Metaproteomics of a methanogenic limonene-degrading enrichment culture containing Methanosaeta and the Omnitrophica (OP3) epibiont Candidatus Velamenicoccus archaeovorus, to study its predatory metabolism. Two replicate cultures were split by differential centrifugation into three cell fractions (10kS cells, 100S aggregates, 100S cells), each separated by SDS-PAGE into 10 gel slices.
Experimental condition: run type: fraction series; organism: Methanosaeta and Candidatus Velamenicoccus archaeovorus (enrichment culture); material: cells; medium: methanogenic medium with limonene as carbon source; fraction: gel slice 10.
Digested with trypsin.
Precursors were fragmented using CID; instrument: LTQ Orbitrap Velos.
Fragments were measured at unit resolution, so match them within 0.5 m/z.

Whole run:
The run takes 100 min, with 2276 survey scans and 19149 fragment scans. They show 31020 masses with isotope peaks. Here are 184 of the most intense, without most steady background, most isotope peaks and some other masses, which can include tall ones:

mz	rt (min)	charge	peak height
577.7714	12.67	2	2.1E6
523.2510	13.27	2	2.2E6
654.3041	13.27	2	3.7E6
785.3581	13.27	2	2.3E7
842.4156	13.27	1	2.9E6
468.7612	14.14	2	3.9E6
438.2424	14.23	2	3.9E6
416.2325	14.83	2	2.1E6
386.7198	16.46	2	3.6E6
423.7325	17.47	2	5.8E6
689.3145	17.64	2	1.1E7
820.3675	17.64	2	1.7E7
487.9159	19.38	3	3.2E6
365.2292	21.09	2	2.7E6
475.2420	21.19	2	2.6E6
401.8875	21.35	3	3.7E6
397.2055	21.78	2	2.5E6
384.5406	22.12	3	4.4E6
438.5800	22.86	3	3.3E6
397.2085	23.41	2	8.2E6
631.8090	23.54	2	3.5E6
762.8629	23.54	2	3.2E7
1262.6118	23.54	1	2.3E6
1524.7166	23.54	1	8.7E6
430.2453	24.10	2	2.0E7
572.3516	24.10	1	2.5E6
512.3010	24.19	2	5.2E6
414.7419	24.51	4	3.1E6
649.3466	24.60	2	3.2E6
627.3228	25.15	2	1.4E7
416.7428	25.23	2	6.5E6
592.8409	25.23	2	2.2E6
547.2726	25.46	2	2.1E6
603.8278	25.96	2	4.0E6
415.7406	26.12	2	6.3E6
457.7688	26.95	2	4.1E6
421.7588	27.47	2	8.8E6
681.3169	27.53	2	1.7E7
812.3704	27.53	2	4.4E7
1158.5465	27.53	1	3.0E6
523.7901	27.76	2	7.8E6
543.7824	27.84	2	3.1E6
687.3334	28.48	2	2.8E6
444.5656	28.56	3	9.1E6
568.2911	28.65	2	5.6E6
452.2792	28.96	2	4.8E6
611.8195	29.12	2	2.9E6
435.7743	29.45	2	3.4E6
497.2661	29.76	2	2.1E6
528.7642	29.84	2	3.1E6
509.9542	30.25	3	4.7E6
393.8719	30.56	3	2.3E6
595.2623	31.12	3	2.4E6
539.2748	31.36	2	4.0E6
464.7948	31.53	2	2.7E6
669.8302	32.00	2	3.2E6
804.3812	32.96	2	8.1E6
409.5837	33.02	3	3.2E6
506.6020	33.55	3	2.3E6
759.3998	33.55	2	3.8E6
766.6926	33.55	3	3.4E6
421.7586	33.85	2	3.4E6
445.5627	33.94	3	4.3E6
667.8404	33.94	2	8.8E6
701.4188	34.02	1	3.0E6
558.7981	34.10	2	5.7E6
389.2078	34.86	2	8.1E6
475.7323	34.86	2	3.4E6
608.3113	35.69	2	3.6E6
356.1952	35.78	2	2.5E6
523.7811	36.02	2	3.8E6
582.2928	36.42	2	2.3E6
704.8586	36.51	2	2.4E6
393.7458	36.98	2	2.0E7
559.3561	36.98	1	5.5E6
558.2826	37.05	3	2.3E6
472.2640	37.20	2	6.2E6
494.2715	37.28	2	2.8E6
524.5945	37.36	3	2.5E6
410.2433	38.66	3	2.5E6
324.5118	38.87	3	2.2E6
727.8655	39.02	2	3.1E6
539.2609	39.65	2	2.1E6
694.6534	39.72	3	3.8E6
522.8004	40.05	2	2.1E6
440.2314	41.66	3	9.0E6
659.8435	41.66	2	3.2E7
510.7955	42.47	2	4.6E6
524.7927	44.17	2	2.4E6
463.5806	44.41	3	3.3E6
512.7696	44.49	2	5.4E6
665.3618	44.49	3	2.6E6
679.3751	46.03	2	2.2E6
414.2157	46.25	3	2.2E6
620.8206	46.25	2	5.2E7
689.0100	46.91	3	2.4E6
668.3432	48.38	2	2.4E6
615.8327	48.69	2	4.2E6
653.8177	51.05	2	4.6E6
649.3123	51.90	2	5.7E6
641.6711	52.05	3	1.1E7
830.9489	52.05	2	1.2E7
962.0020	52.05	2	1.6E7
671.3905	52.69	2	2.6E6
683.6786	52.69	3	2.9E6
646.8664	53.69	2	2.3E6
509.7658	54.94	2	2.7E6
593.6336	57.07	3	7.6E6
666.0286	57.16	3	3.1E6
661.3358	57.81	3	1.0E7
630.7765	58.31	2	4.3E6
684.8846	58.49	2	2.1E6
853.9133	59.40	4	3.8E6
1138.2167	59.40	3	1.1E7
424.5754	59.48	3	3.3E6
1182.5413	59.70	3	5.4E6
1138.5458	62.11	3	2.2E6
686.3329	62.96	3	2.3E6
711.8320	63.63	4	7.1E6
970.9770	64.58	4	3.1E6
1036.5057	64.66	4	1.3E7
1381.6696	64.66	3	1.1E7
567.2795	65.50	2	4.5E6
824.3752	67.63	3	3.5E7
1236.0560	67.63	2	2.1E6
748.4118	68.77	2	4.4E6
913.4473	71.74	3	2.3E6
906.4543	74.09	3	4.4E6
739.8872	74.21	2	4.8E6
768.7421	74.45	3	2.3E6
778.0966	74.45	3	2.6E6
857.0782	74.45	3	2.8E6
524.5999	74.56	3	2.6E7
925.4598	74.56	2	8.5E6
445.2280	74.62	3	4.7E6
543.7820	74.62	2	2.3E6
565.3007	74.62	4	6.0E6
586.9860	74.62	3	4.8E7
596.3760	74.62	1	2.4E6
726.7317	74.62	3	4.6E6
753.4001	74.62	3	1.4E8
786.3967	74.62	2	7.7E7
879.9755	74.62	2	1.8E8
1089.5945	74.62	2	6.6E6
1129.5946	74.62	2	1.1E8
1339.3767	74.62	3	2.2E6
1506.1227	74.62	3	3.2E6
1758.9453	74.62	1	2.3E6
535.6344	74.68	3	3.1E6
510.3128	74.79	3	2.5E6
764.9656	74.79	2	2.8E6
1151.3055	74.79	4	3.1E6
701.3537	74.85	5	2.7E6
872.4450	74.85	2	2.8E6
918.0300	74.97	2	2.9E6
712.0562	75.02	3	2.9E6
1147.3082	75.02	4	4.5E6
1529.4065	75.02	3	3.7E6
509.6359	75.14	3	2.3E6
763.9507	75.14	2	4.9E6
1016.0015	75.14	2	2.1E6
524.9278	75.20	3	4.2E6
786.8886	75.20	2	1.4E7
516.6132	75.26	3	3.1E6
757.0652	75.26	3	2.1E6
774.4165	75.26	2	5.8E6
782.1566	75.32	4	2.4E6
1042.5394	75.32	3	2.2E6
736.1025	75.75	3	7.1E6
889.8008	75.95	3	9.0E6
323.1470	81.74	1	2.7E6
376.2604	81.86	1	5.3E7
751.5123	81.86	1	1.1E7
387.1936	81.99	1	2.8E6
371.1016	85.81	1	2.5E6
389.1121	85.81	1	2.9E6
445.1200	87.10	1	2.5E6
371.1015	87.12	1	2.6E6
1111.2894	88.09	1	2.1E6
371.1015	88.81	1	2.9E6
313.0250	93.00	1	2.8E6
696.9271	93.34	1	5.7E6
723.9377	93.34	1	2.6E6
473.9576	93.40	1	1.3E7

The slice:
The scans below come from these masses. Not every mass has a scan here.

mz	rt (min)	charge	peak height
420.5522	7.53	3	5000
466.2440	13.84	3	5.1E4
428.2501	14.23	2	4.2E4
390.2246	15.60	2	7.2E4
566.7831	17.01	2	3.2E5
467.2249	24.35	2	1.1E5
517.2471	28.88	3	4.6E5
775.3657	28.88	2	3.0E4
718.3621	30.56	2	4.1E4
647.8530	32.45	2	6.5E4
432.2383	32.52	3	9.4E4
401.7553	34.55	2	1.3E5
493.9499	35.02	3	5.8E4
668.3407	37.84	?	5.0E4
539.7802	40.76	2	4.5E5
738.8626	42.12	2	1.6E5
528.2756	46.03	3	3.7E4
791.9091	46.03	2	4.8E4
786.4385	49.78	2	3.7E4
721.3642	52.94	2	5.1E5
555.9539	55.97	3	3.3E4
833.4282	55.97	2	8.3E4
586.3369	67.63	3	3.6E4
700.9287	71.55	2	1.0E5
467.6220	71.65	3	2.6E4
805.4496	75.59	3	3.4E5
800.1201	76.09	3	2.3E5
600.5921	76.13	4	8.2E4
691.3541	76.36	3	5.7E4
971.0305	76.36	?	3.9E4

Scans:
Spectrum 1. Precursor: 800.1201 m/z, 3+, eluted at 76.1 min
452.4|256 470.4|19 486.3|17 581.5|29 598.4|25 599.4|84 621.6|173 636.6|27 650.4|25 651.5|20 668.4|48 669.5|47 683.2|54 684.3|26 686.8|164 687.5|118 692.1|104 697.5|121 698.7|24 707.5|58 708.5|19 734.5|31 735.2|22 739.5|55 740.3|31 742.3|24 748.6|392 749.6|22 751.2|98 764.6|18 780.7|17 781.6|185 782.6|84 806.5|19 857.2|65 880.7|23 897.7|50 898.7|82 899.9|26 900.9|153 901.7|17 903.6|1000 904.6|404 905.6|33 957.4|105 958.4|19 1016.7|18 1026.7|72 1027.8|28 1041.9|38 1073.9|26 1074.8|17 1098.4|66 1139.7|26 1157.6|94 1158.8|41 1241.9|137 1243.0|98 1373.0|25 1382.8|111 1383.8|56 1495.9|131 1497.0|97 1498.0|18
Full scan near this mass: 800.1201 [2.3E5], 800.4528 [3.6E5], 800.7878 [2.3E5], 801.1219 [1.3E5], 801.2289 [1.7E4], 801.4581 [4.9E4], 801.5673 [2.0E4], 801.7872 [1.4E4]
Labelled peaks:
| m/z | ion |
|---|---|
| 452.4 | y9++ |
| 486.3 | b5 |
| 581.5 | b6-H2O |
| 599.4 | b6 |
| 621.6 | y13++ |
| 636.6 | y6 |
| 668.4 | b7-H2O |
| 683.2 | b14-H2O++ |
| 686.8 | y14++ |
| 692.1 | b14++ |
| 707.5 | y7 |
| 708.5 | y7 iso1 |
| 739.5 | b15-H2O++ |
| 748.6 | b15++ |
| 751.2 | y15++ |
| 781.6 | b8-H2O |
| 782.6 | b8-H2O iso1 |
| 857.2 | y17++ |
| 880.7 | b9-H2O |
| 898.7 | b9 |
| 899.9 | b9 iso1 |
| 900.9 | y18++ |
| 903.6 | y9 |
| 904.6 | y9 iso1 |
| 957.4 | y19++ |
| 1016.7 | y10 |
| 1026.7 | b10 |
| 1027.8 | b10 iso1 |
| 1041.9 | b21++ |
| 1098.4 | b22++ |
| 1139.7 | b11-H2O |
| 1157.6 | b11 |
| 1158.8 | b11 iso1 |
| 1241.9 | y13 |
| 1243.0 | y13 iso1 |
| 1373.0 | y14 |
| 1382.8 | b14 |
| 1383.8 | b14 iso1 |
| 1495.9 | b15 |
| 1497.0 | b15 iso1 |
Sequence: GLDSLLSIVQMPAGIPVATFAIGK [secure, 99%]

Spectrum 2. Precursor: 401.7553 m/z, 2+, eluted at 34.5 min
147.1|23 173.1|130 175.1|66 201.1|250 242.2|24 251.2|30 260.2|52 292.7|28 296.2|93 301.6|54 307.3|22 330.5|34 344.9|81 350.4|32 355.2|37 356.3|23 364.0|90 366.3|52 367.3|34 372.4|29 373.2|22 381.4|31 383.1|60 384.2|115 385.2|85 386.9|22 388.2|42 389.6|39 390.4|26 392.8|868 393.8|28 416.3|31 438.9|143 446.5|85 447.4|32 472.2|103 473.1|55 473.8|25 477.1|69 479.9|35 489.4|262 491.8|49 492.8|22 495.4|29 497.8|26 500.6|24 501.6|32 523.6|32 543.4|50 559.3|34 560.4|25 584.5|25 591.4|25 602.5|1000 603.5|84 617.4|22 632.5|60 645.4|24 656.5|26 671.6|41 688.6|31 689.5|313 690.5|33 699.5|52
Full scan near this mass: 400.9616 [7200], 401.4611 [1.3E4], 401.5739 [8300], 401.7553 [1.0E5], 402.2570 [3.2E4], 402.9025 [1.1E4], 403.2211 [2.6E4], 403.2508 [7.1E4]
Labelled peaks:
| m/z | ion |
|---|---|
| 147.1 | y1 |
| 173.1 | a2 |
| 201.1 | b2 |
| 260.2 | y2 |
| 296.2 | b3-H2O |
| 392.8 | parent-H2O++ |
| 489.4 | y4 |
| 543.4 | b5 |
| 584.5 | y5-H2O |
| 602.5 | y5 |
| 603.5 | y5 iso1 |
| 656.5 | b6 |
| 689.5 | y6 |
| 690.5 | y6 iso1 |
Sequence: LSLTQLK [probable, 90%]

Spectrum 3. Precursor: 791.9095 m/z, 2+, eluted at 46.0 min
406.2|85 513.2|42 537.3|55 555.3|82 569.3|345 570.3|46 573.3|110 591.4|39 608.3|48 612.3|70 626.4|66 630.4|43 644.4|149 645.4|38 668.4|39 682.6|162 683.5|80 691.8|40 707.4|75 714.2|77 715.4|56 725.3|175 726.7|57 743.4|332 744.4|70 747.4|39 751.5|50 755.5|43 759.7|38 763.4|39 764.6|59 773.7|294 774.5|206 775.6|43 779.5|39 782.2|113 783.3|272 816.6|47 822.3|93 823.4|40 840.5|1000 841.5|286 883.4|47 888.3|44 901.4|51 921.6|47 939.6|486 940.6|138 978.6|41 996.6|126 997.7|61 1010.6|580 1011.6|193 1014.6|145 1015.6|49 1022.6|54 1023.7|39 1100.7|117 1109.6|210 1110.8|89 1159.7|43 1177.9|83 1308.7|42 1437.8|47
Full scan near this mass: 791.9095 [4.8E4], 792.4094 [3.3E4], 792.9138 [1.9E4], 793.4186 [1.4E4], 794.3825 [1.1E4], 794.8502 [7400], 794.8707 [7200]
Labelled peaks:
| m/z | ion |
|---|---|
| 406.2 | y3 |
| 555.3 | b6-H2O |
| 569.3 | y4 |
| 570.3 | y4 iso1 |
| 573.3 | b6 |
| 626.4 | b7-H2O |
| 644.4 | b7 |
| 645.4 | b7 iso1 |
| 682.6 | y5 |
| 683.5 | y5 iso1 |
| 715.4 | a8 |
| 725.3 | b8-H2O |
| 743.4 | b8 |
| 744.4 | b8 iso1 |
| 840.5 | y7 |
| 841.5 | y7 iso1 |
| 901.4 | b10 |
| 921.6 | y8-H2O |
| 939.6 | y8 |
| 940.6 | y8 iso1 |
| 996.6 | b11-H2O |
| 997.7 | b11-H2O iso1 |
| 1010.6 | y9 |
| 1011.6 | y9 iso1 |
| 1014.6 | b11 |
| 1015.6 | b11 iso1 |
| 1109.6 | y10 |
| 1110.8 | y10 iso1 |
| 1159.7 | b12-H2O |
| 1308.7 | b13 |
Sequence: LSSGEVAVGTLYMQK [secure, 99%]

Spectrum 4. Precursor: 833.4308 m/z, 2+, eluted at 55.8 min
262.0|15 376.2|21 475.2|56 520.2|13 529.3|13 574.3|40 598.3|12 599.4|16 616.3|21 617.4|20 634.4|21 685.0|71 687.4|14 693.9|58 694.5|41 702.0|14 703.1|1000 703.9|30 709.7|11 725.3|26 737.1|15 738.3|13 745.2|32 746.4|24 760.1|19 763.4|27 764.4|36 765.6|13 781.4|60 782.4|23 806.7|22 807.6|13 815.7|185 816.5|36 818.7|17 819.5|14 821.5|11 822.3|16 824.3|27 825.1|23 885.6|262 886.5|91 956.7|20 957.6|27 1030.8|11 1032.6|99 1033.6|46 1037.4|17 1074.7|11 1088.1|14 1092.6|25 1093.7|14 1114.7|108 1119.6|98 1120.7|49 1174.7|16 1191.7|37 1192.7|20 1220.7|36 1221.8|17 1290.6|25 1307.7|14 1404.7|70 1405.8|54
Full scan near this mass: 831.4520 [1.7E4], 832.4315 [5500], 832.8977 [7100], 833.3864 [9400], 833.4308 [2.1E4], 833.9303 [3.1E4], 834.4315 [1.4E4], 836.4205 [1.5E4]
Labelled peaks:
| m/z | ion |
|---|---|
| 376.2 | y3 |
| 475.2 | y4 |
| 574.3 | y5 |
| 616.3 | b6-H2O |
| 634.4 | b6 |
| 687.4 | y6 |
| 703.1 | y13++ |
| 763.4 | b7-H2O |
| 764.4 | b7-NH3 |
| 765.6 | b7-NH3 iso1 |
| 781.4 | b7 |
| 782.4 | b7 iso1 |
| 885.6 | y8 |
| 886.5 | y8 iso1 |
| 1032.6 | y9 |
| 1033.6 | y9 iso1 |
| 1092.6 | b10 |
| 1093.7 | b10 iso1 |
| 1119.6 | y10 |
| 1120.7 | y10 iso1 |
| 1191.7 | b11 |
| 1192.7 | b11 iso1 |
| 1220.7 | y11 |
| 1221.8 | y11 iso1 |
Sequence: FNPSTSFPTLVVNDK [secure, 99%]

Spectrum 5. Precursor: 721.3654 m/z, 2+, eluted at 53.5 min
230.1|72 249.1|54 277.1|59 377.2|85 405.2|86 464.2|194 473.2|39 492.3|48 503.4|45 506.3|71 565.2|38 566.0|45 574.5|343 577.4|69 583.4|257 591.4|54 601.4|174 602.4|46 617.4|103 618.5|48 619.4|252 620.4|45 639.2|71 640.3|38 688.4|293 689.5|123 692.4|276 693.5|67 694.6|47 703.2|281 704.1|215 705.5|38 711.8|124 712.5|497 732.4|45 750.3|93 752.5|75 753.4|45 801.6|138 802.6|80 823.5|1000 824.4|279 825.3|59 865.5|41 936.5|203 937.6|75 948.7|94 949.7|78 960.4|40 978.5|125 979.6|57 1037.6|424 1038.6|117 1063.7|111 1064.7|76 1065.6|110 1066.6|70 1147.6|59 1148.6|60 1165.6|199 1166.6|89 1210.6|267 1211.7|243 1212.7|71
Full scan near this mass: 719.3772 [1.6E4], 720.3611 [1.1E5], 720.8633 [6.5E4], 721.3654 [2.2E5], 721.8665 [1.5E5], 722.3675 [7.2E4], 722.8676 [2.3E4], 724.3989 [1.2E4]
Labelled peaks:
| m/z | ion |
|---|---|
| 249.1 | a2 |
| 277.1 | b2 |
| 377.2 | y3 |
| 405.2 | b3 |
| 464.2 | y4 |
| 506.3 | b4 |
| 574.5 | y10-H2O++ |
| 577.4 | y5 |
| 583.4 | y10++ |
| 591.4 | a5 |
| 601.4 | b5-H2O |
| 619.4 | b5 |
| 620.4 | b5 iso1 |
| 692.4 | y6 |
| 693.5 | y6 iso1 |
| 712.5 | parent-H2O++ |
| 732.4 | b6-H2O |
| 750.3 | b6 |
| 823.5 | y7 |
| 824.4 | y7 iso1 |
| 865.5 | b7 |
| 936.5 | y8 |
| 937.6 | y8 iso1 |
| 960.4 | b8-H2O |
| 978.5 | b8 |
| 979.6 | b8 iso1 |
| 1037.6 | y9 |
| 1038.6 | y9 iso1 |
| 1065.6 | b9 |
| 1066.6 | b9 iso1 |
| 1147.6 | y10-H2O |
| 1165.6 | y10 |
Sequence: YLQTLMDISTEK [secure, 99%]

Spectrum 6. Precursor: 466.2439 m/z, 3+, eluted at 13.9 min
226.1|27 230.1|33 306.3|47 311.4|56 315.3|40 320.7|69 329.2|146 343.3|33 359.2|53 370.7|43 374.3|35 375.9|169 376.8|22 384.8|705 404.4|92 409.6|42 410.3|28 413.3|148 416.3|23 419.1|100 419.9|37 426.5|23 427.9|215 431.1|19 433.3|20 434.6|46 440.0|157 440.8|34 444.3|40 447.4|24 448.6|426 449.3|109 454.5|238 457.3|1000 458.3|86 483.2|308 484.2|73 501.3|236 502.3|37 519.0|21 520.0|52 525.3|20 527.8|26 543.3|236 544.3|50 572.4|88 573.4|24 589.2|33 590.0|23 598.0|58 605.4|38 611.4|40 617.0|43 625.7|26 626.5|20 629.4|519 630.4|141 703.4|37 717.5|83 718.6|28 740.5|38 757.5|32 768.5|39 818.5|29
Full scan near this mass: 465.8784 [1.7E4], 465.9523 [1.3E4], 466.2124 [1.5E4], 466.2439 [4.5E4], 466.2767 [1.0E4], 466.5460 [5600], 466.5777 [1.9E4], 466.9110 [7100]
Labelled peaks:
| m/z | ion |
|---|---|
| 315.3 | y7++ |
| 343.3 | y3 |
| 359.2 | b3 |
| 375.9 | b7-H2O++ |
| 384.8 | b7++ |
| 404.4 | b8-H2O++ |
| 413.3 | b8++ |
| 427.9 | y9++ |
| 440.0 | b9-H2O++ |
| 444.3 | y4 |
| 448.6 | b9++ |
| 501.3 | y5 |
| 502.3 | y5 iso1 |
| 525.3 | b5-H2O |
| 527.8 | b11++ |
| 543.3 | b5 |
| 544.3 | b5 iso1 |
| 572.4 | y6 |
| 573.4 | y6 iso1 |
| 598.0 | y12++ |
| 629.4 | y7 |
| 630.4 | y7 iso1 |
| 757.5 | y8 |
| 768.5 | b7 |
Sequence: SDRPSPQGAGTPVK [secure, 99%]

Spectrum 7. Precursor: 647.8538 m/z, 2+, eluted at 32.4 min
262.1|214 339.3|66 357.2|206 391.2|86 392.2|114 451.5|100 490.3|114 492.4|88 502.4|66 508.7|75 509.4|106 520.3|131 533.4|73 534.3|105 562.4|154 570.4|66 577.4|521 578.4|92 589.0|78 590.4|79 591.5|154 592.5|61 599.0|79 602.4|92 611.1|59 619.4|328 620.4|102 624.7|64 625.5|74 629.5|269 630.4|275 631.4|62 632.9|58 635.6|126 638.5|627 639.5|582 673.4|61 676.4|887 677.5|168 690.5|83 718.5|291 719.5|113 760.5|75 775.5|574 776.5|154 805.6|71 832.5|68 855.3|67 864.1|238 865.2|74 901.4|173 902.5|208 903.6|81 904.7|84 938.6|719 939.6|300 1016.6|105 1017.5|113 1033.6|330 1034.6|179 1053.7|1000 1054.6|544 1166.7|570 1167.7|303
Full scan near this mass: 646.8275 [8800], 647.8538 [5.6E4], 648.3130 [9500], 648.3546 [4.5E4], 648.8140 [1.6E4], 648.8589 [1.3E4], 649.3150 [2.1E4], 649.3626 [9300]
Labelled peaks:
| m/z | ion |
|---|---|
| 262.1 | y2 |
| 339.3 | b3-H2O |
| 357.2 | b3 |
| 391.2 | y3 |
| 490.3 | y4 |
| 492.4 | a4 |
| 502.4 | b4-H2O |
| 520.3 | b4 |
| 577.4 | y5 |
| 578.4 | y5 iso1 |
| 602.4 | b5-NH3 |
| 619.4 | b5 |
| 620.4 | b5 iso1 |
| 638.5 | parent-H2O++ |
| 676.4 | y6 |
| 677.5 | y6 iso1 |
| 718.5 | b6 |
| 719.5 | b6 iso1 |
| 775.5 | y7 |
| 776.5 | y7 iso1 |
| 805.6 | b7 |
| 904.7 | b8 |
| 938.6 | y8 |
| 939.6 | y8 iso1 |
| 1016.6 | b9-NH3 |
| 1033.6 | b9 |
| 1034.6 | b9 iso1 |
| 1053.7 | y9 |
| 1054.6 | y9 iso1 |
| 1166.7 | y10 |
| 1167.7 | y10 iso1 |
Sequence: KIDYVVSVESR [secure, 99%]

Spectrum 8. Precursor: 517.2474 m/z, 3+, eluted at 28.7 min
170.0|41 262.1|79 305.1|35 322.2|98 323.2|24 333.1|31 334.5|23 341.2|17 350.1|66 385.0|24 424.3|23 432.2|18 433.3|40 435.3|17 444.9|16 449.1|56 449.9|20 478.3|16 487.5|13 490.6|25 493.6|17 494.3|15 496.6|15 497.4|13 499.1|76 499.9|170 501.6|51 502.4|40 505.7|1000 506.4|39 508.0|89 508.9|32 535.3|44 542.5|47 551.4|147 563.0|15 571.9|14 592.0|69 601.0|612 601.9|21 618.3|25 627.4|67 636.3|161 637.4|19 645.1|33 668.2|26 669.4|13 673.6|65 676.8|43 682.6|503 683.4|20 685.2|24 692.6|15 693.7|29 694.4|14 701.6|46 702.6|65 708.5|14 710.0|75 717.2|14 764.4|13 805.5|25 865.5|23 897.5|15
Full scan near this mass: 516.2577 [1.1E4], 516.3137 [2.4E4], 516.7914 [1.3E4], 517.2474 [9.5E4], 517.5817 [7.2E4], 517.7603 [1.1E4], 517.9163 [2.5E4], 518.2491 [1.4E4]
Labelled peaks:
| m/z | ion |
|---|---|
| 262.1 | y2 |
| 322.2 | a2 |
| 350.1 | b2 |
| 433.3 | y8++ |
| 501.6 | y9++ |
| 508.0 | b8++ |
| 535.3 | y5 |
| 551.4 | y10++ |
| 601.0 | y11++ |
| 636.3 | y6 |
| 637.4 | y6 iso1 |
| 682.6 | y12++ |
| 764.4 | y7 |
| 865.5 | y8 |
Sequence: WYVVHTQTGSEDK [secure, 99%]

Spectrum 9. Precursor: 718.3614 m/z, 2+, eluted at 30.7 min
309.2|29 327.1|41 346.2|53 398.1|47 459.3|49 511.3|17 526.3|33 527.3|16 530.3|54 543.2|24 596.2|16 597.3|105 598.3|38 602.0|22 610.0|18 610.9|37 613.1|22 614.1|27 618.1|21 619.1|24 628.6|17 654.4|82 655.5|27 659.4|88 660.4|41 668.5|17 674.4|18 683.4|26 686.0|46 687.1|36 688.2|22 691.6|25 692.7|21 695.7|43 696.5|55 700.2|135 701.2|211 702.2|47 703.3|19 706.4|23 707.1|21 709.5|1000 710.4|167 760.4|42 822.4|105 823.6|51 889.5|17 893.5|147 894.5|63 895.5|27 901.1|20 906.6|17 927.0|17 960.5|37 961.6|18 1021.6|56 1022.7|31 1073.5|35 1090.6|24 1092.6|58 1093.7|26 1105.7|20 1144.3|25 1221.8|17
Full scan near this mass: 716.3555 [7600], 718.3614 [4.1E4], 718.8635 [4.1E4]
Labelled peaks:
| m/z | ion |
|---|---|
| 327.1 | b3-NH3 |
| 346.2 | y3 |
| 398.1 | b4-NH3 |
| 459.3 | y4 |
| 526.3 | b5-NH3 |
| 530.3 | y5 |
| 543.2 | b5 |
| 597.3 | b6-NH3 |
| 598.3 | b6-NH3 iso1 |
| 610.9 | y11++ |
| 654.4 | y12++ |
| 659.4 | y6 |
| 660.4 | y6 iso1 |
| 709.5 | parent-H2O++ |
| 760.4 | b7-NH3 |
| 822.4 | y7 |
| 823.6 | y7 iso1 |
| 893.5 | y8 |
| 894.5 | y8 iso1 |
| 960.5 | b9-NH3 |
| 961.6 | b9-NH3 iso1 |
| 1021.6 | y9 |
| 1022.7 | y9 iso1 |
| 1073.5 | b10-NH3 |
| 1090.6 | b10 |
| 1092.6 | y10 |
| 1093.7 | y10 iso1 |
Sequence: QSQAQAYEALAQK [secure, 99%]

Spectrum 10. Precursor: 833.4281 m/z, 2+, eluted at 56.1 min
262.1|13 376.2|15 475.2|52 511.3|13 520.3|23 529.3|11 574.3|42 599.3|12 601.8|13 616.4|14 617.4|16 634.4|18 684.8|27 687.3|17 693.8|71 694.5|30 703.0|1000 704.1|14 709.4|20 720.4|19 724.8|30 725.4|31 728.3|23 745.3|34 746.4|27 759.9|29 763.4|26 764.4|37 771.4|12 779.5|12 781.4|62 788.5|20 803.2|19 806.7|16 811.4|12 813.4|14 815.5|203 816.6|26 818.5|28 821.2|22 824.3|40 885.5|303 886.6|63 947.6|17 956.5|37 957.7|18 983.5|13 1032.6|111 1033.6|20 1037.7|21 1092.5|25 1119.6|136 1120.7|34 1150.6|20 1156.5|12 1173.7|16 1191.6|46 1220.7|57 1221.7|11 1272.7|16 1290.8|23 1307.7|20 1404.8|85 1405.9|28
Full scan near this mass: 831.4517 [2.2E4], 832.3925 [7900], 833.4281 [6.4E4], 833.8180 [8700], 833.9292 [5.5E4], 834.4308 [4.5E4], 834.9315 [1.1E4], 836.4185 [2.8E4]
Same precursor as scan 4 and at about the same time. The peaks in common include scan 4's y3, y4, y5, y8, y9, y10, y11 and y13++.
Labelled peaks:
| m/z | ion |
|---|---|
| 376.2 | y3 |
| 475.2 | y4 |
| 574.3 | y5 |
| 703.0 | y13++ |
| 759.9 | y14++ |
| 763.4 | b7-H2O |
| 764.4 | b7-NH3 |
| 781.4 | b7 |
| 885.5 | y8 |
| 886.6 | y8 iso1 |
| 1032.6 | y9 |
| 1033.6 | y9 iso1 |
| 1092.5 | b10 |
| 1119.6 | y10 |
| 1120.7 | y10 iso1 |
| 1191.6 | b11 |
| 1220.7 | y11 |
| 1221.7 | y11 iso1 |
| 1290.8 | b12 |
| 1307.7 | y12 |
| 1404.8 | y13 or b13 |
Sequence: FNPSTSFPTLVVNDK [secure, 99%]

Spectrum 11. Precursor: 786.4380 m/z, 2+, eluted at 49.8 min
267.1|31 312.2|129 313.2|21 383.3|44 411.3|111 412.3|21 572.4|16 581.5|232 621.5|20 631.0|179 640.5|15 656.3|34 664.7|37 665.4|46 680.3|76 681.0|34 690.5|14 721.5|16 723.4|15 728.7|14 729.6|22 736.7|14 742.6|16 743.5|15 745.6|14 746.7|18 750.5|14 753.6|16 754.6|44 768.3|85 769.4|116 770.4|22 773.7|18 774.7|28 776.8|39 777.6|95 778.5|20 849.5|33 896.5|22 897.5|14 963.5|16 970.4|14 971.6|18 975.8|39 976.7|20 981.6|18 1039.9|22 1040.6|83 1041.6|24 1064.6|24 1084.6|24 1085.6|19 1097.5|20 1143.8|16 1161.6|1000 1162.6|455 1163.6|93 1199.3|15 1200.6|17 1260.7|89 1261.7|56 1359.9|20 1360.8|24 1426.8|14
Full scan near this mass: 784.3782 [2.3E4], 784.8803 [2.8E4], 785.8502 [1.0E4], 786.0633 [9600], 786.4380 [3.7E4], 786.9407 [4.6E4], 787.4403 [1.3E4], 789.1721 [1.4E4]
Labelled peaks:
| m/z | ion |
|---|---|
| 312.2 | b3 |
| 383.3 | a4 |
| 411.3 | b4 |
| 412.3 | b4 iso1 |
| 581.5 | y10++ or a6 |
| 631.0 | y11++ |
| 777.6 | parent-H2O++ |
| 849.5 | y7 |
| 981.6 | b9 |
| 1064.6 | y9 |
| 1161.6 | y10 |
| 1162.6 | y10 iso1 |
| 1260.7 | y11 |
| 1261.7 | y11 iso1 |
| 1359.9 | y12 |
Sequence: VLVVPTNEELM(ox)IAK [secure, 99%]

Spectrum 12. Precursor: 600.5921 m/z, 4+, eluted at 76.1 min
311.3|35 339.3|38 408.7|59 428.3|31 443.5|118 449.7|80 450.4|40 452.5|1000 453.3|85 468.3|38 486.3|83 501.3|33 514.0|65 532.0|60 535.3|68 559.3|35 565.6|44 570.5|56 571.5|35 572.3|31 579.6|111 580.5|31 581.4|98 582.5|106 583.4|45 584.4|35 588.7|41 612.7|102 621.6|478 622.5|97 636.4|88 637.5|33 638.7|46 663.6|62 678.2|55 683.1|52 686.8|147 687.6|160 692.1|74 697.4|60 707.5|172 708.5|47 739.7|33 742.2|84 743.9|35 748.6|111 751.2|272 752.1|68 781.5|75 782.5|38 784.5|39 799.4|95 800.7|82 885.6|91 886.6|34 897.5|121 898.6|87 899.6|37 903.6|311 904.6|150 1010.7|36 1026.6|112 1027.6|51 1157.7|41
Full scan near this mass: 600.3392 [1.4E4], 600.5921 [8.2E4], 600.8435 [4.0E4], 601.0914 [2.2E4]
Labelled peaks:
| m/z | ion |
|---|---|
| 452.5 | y9++ |
| 468.3 | b5-H2O |
| 486.3 | b5 |
| 535.3 | y5 |
| 581.4 | b6-H2O |
| 612.7 | y13-H2O++ |
| 621.6 | y13++ |
| 636.4 | y6 |
| 637.5 | y6 iso1 |
| 686.8 | y14++ |
| 692.1 | b14++ |
| 707.5 | y7 |
| 708.5 | y7 iso1 |
| 748.6 | b15++ |
| 751.2 | y15++ |
| 781.5 | b8-H2O |
| 782.5 | b8-H2O iso1 |
| 799.4 | b8 |
| 885.6 | y9-H2O |
| 903.6 | y9 |
| 904.6 | y9 iso1 |
| 1026.6 | b10 |
| 1027.6 | b10 iso1 |
| 1157.7 | b11 |
Sequence: GLDSLLSIVQMPAGIPVATFAIGK with an M+1 precursor [probable, 90%]

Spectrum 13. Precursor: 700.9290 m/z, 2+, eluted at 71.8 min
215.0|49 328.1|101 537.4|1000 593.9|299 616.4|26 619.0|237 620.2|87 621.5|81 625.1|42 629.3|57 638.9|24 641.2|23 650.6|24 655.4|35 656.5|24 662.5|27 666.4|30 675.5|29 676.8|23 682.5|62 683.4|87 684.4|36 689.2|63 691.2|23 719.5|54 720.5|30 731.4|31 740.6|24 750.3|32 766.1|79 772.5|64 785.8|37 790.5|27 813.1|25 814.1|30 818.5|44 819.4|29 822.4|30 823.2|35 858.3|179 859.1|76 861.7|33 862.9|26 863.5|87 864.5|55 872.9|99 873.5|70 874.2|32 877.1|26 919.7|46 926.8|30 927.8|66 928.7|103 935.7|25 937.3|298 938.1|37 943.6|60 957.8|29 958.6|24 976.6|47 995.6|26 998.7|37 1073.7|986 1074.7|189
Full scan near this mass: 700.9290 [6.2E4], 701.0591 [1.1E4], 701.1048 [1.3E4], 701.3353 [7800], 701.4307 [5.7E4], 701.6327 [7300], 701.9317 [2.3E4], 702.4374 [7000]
Labelled peaks:
| m/z | ion |
|---|---|
| 215.0 | b2 |
| 328.1 | b3 |
| 537.4 | y11++ |
| 593.9 | y12++ |
| 616.4 | y6 |
| 629.3 | b6 |
| 772.5 | y8 |
| 976.6 | y10 |
| 1073.7 | y11 |
| 1074.7 | y11 iso1 |
Sequence: TLIPGFGVTAALLK [secure, 99%]

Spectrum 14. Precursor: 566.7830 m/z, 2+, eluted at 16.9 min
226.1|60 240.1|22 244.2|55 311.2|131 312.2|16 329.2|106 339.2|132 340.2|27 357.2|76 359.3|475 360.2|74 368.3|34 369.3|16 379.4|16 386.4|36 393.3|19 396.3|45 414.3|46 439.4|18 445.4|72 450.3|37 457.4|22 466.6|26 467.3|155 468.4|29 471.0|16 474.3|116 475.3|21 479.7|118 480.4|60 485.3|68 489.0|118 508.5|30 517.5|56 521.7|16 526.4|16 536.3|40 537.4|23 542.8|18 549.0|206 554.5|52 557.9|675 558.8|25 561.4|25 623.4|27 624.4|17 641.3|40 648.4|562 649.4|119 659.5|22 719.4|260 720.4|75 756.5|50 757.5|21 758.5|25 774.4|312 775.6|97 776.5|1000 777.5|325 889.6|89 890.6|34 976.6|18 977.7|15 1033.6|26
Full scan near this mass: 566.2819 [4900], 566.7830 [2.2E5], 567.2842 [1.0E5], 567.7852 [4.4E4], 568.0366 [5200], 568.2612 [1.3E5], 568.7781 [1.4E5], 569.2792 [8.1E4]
Labelled peaks:
| m/z | ion |
|---|---|
| 226.1 | b3-H2O |
| 329.2 | a4 |
| 339.2 | b4-H2O |
| 357.2 | b4 |
| 359.3 | y3 |
| 386.4 | a5 |
| 396.3 | b5-H2O |
| 414.3 | b5 |
| 445.4 | y9++ |
| 467.3 | b6-H2O |
| 468.4 | b6-H2O iso1 |
| 474.3 | y4 |
| 475.3 | y4 iso1 |
| 485.3 | b6 |
| 489.0 | y10++ |
| 554.5 | b7-H2O |
| 557.9 | parent-H2O++ |
| 561.4 | y5 |
| 641.3 | b8-H2O |
| 648.4 | y6 |
| 649.4 | y6 iso1 |
| 659.5 | b8 |
| 719.4 | y7 |
| 720.4 | y7 iso1 |
| 756.5 | b9-H2O |
| 757.5 | b9-H2O iso1 |
| 758.5 | y8-H2O |
| 774.4 | b9 |
| 775.6 | b9 iso1 |
| 776.5 | y8 |
| 777.5 | y8 iso1 |
| 889.6 | y9 |
| 890.6 | y9 iso1 |
| 1033.6 | y11 |
Sequence: VGSIGASSDPSR [secure, 99%]

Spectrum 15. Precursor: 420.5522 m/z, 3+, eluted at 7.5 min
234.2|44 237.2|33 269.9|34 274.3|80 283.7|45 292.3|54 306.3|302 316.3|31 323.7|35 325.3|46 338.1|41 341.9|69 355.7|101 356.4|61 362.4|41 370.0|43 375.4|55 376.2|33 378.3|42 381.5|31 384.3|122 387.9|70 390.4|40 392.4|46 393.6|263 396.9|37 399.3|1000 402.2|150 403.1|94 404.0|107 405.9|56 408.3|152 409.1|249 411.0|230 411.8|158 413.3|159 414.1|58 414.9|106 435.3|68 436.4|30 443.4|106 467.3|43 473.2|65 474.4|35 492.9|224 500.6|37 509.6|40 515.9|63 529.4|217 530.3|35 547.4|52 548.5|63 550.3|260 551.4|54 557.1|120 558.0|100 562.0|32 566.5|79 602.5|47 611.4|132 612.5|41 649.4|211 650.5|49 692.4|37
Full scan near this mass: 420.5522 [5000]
Labelled peaks:
| m/z | ion |
|---|---|
| 306.3 | b5++ |
| 355.7 | b6++ |
| 375.4 | b3 |
| 393.6 | y7++ |
| 413.3 | b7++ |
| 414.9 | parent-H2O+++ |
| 435.3 | y4 |
| 443.4 | y8++ |
| 492.9 | y9++ |
| 550.3 | y5 |
| 551.4 | y5 iso1 |
| 557.1 | y10++ or b10++ |
| 611.4 | b5 |
| 612.5 | b5 iso1 |
| 649.4 | y6 |
| 650.5 | y6 iso1 |
Sequence: M(ox)KVVHVDSSNK [secure, 99%]

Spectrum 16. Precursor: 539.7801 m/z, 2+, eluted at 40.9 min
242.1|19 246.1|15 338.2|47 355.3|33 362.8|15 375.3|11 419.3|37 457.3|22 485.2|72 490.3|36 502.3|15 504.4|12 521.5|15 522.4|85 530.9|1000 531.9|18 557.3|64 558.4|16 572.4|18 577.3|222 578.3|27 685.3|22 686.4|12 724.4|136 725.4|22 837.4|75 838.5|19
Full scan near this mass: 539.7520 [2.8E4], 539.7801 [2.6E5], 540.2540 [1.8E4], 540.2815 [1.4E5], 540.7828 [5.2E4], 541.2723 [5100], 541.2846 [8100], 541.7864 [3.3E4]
Labelled peaks:
| m/z | ion |
|---|---|
| 242.1 | b2 |
| 338.2 | b3-NH3 |
| 355.3 | b3 |
| 419.3 | y7++ |
| 485.2 | b4-NH3 |
| 490.3 | y4 |
| 502.3 | b4 |
| 530.9 | parent-H2O++ |
| 577.3 | y5 |
| 578.3 | y5 iso1 |
| 724.4 | y6 |
| 725.4 | y6 iso1 |
| 837.4 | y7 |
| 838.5 | y7 iso1 |
Sequence: QLLFSDEAR [secure, 99%]

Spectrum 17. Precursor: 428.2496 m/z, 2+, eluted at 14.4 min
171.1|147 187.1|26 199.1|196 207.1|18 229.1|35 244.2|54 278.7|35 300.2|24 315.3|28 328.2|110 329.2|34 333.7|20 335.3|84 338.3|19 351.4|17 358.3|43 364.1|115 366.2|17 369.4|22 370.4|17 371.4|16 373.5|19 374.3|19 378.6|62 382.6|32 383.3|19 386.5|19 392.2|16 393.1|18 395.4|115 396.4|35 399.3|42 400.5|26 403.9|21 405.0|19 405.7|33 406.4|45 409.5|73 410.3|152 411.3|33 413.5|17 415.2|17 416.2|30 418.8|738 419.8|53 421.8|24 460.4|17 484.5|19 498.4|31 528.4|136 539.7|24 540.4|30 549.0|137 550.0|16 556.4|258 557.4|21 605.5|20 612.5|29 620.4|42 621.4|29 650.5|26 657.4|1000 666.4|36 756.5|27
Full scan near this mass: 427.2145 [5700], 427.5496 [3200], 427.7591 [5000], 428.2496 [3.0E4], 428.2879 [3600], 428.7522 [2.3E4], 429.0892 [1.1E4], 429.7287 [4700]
Labelled peaks:
| m/z | ion |
|---|---|
| 171.1 | a2 |
| 199.1 | b2 |
| 244.2 | y2 |
| 300.2 | a3 |
| 328.2 | b3 |
| 358.3 | y3 |
| 399.3 | a4 |
| 418.8 | parent-H2O++ |
| 498.4 | b5 |
| 528.4 | y5 |
| 612.5 | b6 |
| 657.4 | y6 |
| 756.5 | y7 |
Sequence: VVEVANPK [secure, 98%]

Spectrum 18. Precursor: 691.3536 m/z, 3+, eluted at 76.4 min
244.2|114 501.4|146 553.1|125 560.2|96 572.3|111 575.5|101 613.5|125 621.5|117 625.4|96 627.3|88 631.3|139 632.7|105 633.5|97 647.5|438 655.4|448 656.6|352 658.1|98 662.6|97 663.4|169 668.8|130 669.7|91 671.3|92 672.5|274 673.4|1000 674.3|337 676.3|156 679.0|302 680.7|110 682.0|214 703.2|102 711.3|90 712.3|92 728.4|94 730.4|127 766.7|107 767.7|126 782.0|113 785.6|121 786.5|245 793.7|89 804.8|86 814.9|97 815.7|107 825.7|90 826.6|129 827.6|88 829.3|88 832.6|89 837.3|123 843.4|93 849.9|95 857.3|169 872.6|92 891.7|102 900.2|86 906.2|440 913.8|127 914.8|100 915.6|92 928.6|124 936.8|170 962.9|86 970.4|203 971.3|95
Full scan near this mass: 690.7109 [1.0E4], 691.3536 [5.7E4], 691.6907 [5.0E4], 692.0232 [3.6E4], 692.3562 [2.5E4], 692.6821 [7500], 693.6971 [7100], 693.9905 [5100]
Labelled peaks:
| m/z | ion |
|---|---|
| 244.2 | y2 |
| 501.4 | y5 or b5 |
| 572.3 | b6 or b11++ |
| 655.4 | b7-H2O |
| 673.4 | b7 |
| 674.3 | b7 iso1 |
| 786.5 | y14++ or b14++ |
| 814.9 | b15++ or y15++ |
| 872.6 | y16++ |
| 906.2 | b17-H2O++ |
| 936.8 | y17++ |
Sequence: SLQDGATEILDEWLGSIPK [probable, 85%]

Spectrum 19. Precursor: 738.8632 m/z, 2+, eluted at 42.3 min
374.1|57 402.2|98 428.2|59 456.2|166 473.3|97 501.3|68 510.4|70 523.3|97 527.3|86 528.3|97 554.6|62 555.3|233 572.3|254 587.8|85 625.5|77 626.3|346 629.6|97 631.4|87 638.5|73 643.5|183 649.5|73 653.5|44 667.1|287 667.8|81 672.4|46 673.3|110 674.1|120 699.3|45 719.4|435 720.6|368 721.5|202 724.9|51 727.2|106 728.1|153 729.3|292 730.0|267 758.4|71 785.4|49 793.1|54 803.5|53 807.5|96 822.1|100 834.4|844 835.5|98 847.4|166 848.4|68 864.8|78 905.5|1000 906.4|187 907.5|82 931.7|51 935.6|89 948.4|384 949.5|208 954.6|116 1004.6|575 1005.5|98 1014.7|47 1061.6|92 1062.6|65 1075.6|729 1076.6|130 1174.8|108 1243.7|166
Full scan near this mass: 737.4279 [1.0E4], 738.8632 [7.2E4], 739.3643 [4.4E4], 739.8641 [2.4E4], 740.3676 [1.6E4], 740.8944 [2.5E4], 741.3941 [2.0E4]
Labelled peaks:
| m/z | ion |
|---|---|
| 374.1 | a4 |
| 402.2 | b4 |
| 456.2 | b5-NH3 |
| 473.3 | b5 |
| 523.3 | y5 |
| 555.3 | b6-NH3 |
| 572.3 | b6 |
| 587.8 | y12++ |
| 625.5 | b7-H2O |
| 626.3 | b7-NH3 |
| 643.5 | b7 |
| 653.5 | y13++ |
| 719.4 | y7 |
| 730.0 | parent-H2O++ |
| 758.4 | b8 |
| 834.4 | y8 |
| 835.5 | y8 iso1 |
| 905.5 | y9 |
| 906.4 | y9 iso1 |
| 954.6 | b10 |
| 1004.6 | y10 |
| 1005.5 | y10 iso1 |
| 1075.6 | y11 |
| 1076.6 | y11 iso1 |
| 1174.8 | y12 |
| 1243.7 | b13 |
Sequence: GNMVAVADPVTGMSK [secure, 99%]

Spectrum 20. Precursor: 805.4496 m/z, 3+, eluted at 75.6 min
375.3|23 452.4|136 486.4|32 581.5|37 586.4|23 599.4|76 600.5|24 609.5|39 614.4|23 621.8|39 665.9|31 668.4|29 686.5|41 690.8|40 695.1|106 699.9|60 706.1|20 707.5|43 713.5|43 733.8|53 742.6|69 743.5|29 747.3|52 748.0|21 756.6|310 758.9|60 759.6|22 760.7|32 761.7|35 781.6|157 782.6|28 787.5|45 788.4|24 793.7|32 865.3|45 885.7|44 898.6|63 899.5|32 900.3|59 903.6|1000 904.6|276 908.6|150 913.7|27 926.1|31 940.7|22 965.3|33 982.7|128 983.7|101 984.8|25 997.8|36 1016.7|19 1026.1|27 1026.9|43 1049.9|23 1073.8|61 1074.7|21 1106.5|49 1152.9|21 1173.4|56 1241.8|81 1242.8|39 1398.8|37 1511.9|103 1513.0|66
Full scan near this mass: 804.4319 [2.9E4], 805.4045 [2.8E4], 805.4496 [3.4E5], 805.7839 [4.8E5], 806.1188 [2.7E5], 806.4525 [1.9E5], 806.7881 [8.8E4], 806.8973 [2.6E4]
Against scan 1, the neutral mass is about 15.99 Da heavier. The peaks in common include that scan's b5, b6, b9, y7, y9, y9++, y10 and y13. Shifted by that mass, divided by the ion's charge: scan 1's b14 to 1398.8, b15 to 1511.9, b15++ to 756.6, y14++ to 695.1, y17++ to 865.3.
Labelled peaks:
| m/z | ion |
|---|---|
| 452.4 | y9++ |
| 486.4 | b5 |
| 581.5 | b6-H2O |
| 599.4 | b6 |
| 600.5 | b6 iso1 |
| 695.1 | y14++ |
| 707.5 | y7 |
| 756.6 | b15++ |
| 781.6 | b8-H2O |
| 782.6 | b8-H2O iso1 |
| 865.3 | y17++ |
| 885.7 | y9-H2O |
| 898.6 | b9 |
| 899.5 | b9 iso1 |
| 903.6 | y9 |
| 904.6 | y9 iso1 |
| 908.6 | y18++ |
| 940.7 | b19++ |
| 965.3 | y19++ |
| 1016.7 | y10 |
| 1073.8 | y11 |
| 1074.7 | y11 iso1 |
| 1241.8 | y13 |
| 1242.8 | y13 iso1 |
| 1398.8 | b14 |
| 1511.9 | b15 |
| 1513.0 | b15 iso1 |
Sequence: GLDSLLSIVQM(ox)PAGIPVATFAIGK [probable, 90%]

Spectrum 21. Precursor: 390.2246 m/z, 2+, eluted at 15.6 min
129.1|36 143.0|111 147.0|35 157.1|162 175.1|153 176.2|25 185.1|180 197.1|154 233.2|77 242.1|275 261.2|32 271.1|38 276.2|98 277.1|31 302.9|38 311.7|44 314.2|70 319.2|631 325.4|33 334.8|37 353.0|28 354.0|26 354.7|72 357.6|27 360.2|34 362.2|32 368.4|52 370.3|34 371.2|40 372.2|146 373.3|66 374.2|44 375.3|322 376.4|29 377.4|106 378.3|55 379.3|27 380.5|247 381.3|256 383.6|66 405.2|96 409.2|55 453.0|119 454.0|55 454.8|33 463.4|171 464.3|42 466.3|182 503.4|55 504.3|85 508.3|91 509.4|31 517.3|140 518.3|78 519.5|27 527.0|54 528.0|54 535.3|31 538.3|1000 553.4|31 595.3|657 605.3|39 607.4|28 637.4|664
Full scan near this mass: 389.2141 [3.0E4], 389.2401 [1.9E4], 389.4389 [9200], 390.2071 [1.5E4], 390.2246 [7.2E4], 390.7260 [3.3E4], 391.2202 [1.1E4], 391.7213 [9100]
Labelled peaks:
| m/z | ion |
|---|---|
| 143.0 | b2 |
| 157.1 | y1-H2O |
| 175.1 | y1 |
| 242.1 | b3 |
| 276.2 | y2 |
| 319.2 | y5++ |
| 375.3 | y3 |
| 376.4 | y3 iso1 |
| 381.3 | parent-H2O++ |
| 405.2 | b4 |
| 504.3 | b5 |
| 538.3 | y4 |
| 605.3 | b6 |
| 637.4 | y5 |
Sequence: AAVYVTR [secure, 99%]

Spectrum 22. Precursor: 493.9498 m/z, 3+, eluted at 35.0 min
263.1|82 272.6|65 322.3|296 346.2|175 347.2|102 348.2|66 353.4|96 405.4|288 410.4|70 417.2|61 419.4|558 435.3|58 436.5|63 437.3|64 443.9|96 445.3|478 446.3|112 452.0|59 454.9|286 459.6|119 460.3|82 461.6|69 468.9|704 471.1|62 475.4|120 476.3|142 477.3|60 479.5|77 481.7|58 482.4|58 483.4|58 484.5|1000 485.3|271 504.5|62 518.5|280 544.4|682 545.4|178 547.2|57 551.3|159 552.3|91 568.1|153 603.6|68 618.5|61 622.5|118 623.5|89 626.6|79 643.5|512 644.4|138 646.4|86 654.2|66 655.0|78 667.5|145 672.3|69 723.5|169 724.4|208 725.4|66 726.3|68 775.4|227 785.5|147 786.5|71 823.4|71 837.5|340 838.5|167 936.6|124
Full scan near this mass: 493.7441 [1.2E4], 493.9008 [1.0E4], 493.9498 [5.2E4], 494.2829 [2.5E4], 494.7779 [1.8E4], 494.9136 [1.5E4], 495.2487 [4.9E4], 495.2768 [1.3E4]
Labelled peaks:
| m/z | ion |
|---|---|
| 322.3 | y6++ |
| 346.2 | y3 |
| 419.4 | b8++ |
| 445.3 | y4 |
| 446.3 | y4 iso1 |
| 468.9 | b9++ |
| 483.4 | b4 |
| 518.5 | b10++ |
| 544.4 | y5 |
| 545.4 | y5 iso1 |
| 568.1 | b11++ |
| 603.6 | b12++ |
| 643.5 | y6 |
| 644.4 | y6 iso1 |
| 667.5 | b13++ or b6 |
| 724.4 | b7 |
| 725.4 | b7 iso1 |
| 837.5 | b8 |
| 838.5 | b8 iso1 |
| 936.6 | b9 |
Sequence: LTHMPSGIVVVAQK [secure, 99%]

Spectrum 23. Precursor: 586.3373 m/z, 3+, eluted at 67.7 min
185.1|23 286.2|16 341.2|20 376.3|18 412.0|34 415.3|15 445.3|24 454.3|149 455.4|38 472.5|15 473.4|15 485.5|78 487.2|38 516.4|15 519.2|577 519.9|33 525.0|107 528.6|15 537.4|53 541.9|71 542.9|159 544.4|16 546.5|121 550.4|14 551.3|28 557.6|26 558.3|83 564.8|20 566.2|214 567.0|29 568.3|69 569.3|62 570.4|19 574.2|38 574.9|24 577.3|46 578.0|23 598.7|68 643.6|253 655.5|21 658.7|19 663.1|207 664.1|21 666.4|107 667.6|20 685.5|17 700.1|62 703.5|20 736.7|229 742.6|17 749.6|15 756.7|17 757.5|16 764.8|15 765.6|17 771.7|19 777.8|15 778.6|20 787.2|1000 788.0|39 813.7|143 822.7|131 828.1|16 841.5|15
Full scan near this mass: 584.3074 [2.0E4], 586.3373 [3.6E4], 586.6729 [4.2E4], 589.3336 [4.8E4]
Labelled peaks:
| m/z | ion |
|---|---|
| 185.1 | b2 |
| 341.2 | y3 |
| 412.0 | y7++ |
| 454.3 | y4 |
| 455.4 | y4 iso1 |
| 519.2 | y13-H2O+++ |
| 525.0 | y13+++ |
| 537.4 | b9-H2O++ |
| 541.9 | y9++ |
| 546.5 | b9++ |
| 551.3 | y5-H2O |
| 643.6 | b11-H2O++ |
| 663.1 | y11++ |
| 666.4 | y6 |
| 667.6 | y6 iso1 |
| 736.7 | y12++ |
| 787.2 | y13++ |
| 822.7 | y14++ |
Sequence: LATFELLFRPDIPPK [secure, 99%]

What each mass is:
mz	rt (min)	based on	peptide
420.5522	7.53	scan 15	M(ox)KVVHVDSSNK
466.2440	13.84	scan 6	SDRPSPQGAGTPVK
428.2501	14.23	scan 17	VVEVANPK
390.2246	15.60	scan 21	AAVYVTR
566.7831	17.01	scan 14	VGSIGASSDPSR
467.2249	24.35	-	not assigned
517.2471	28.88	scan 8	WYVVHTQTGSEDK
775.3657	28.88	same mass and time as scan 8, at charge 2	WYVVHTQTGSEDK
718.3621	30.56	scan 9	QSQAQAYEALAQK
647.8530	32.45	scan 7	KIDYVVSVESR
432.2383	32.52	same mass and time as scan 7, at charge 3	KIDYVVSVESR
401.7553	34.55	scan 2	LSLTQLK
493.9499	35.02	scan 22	LTHMPSGIVVVAQK
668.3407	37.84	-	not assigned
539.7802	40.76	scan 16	QLLFSDEAR
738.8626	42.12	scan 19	GNMVAVADPVTGMSK
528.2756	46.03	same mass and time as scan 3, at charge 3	LSSGEVAVGTLYMQK
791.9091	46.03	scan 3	LSSGEVAVGTLYMQK
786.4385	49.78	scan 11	VLVVPTNEELM(ox)IAK
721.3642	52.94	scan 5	YLQTLMDISTEK
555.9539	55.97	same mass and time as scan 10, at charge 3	FNPSTSFPTLVVNDK
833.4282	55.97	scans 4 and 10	FNPSTSFPTLVVNDK
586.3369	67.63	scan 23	LATFELLFRPDIPPK
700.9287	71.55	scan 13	TLIPGFGVTAALLK
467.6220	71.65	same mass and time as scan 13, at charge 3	TLIPGFGVTAALLK
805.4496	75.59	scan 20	GLDSLLSIVQM(ox)PAGIPVATFAIGK
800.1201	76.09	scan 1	GLDSLLSIVQMPAGIPVATFAIGK
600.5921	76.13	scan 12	GLDSLLSIVQMPAGIPVATFAIGK with an M+1 precursor
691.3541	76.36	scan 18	SLQDGATEILDEWLGSIPK
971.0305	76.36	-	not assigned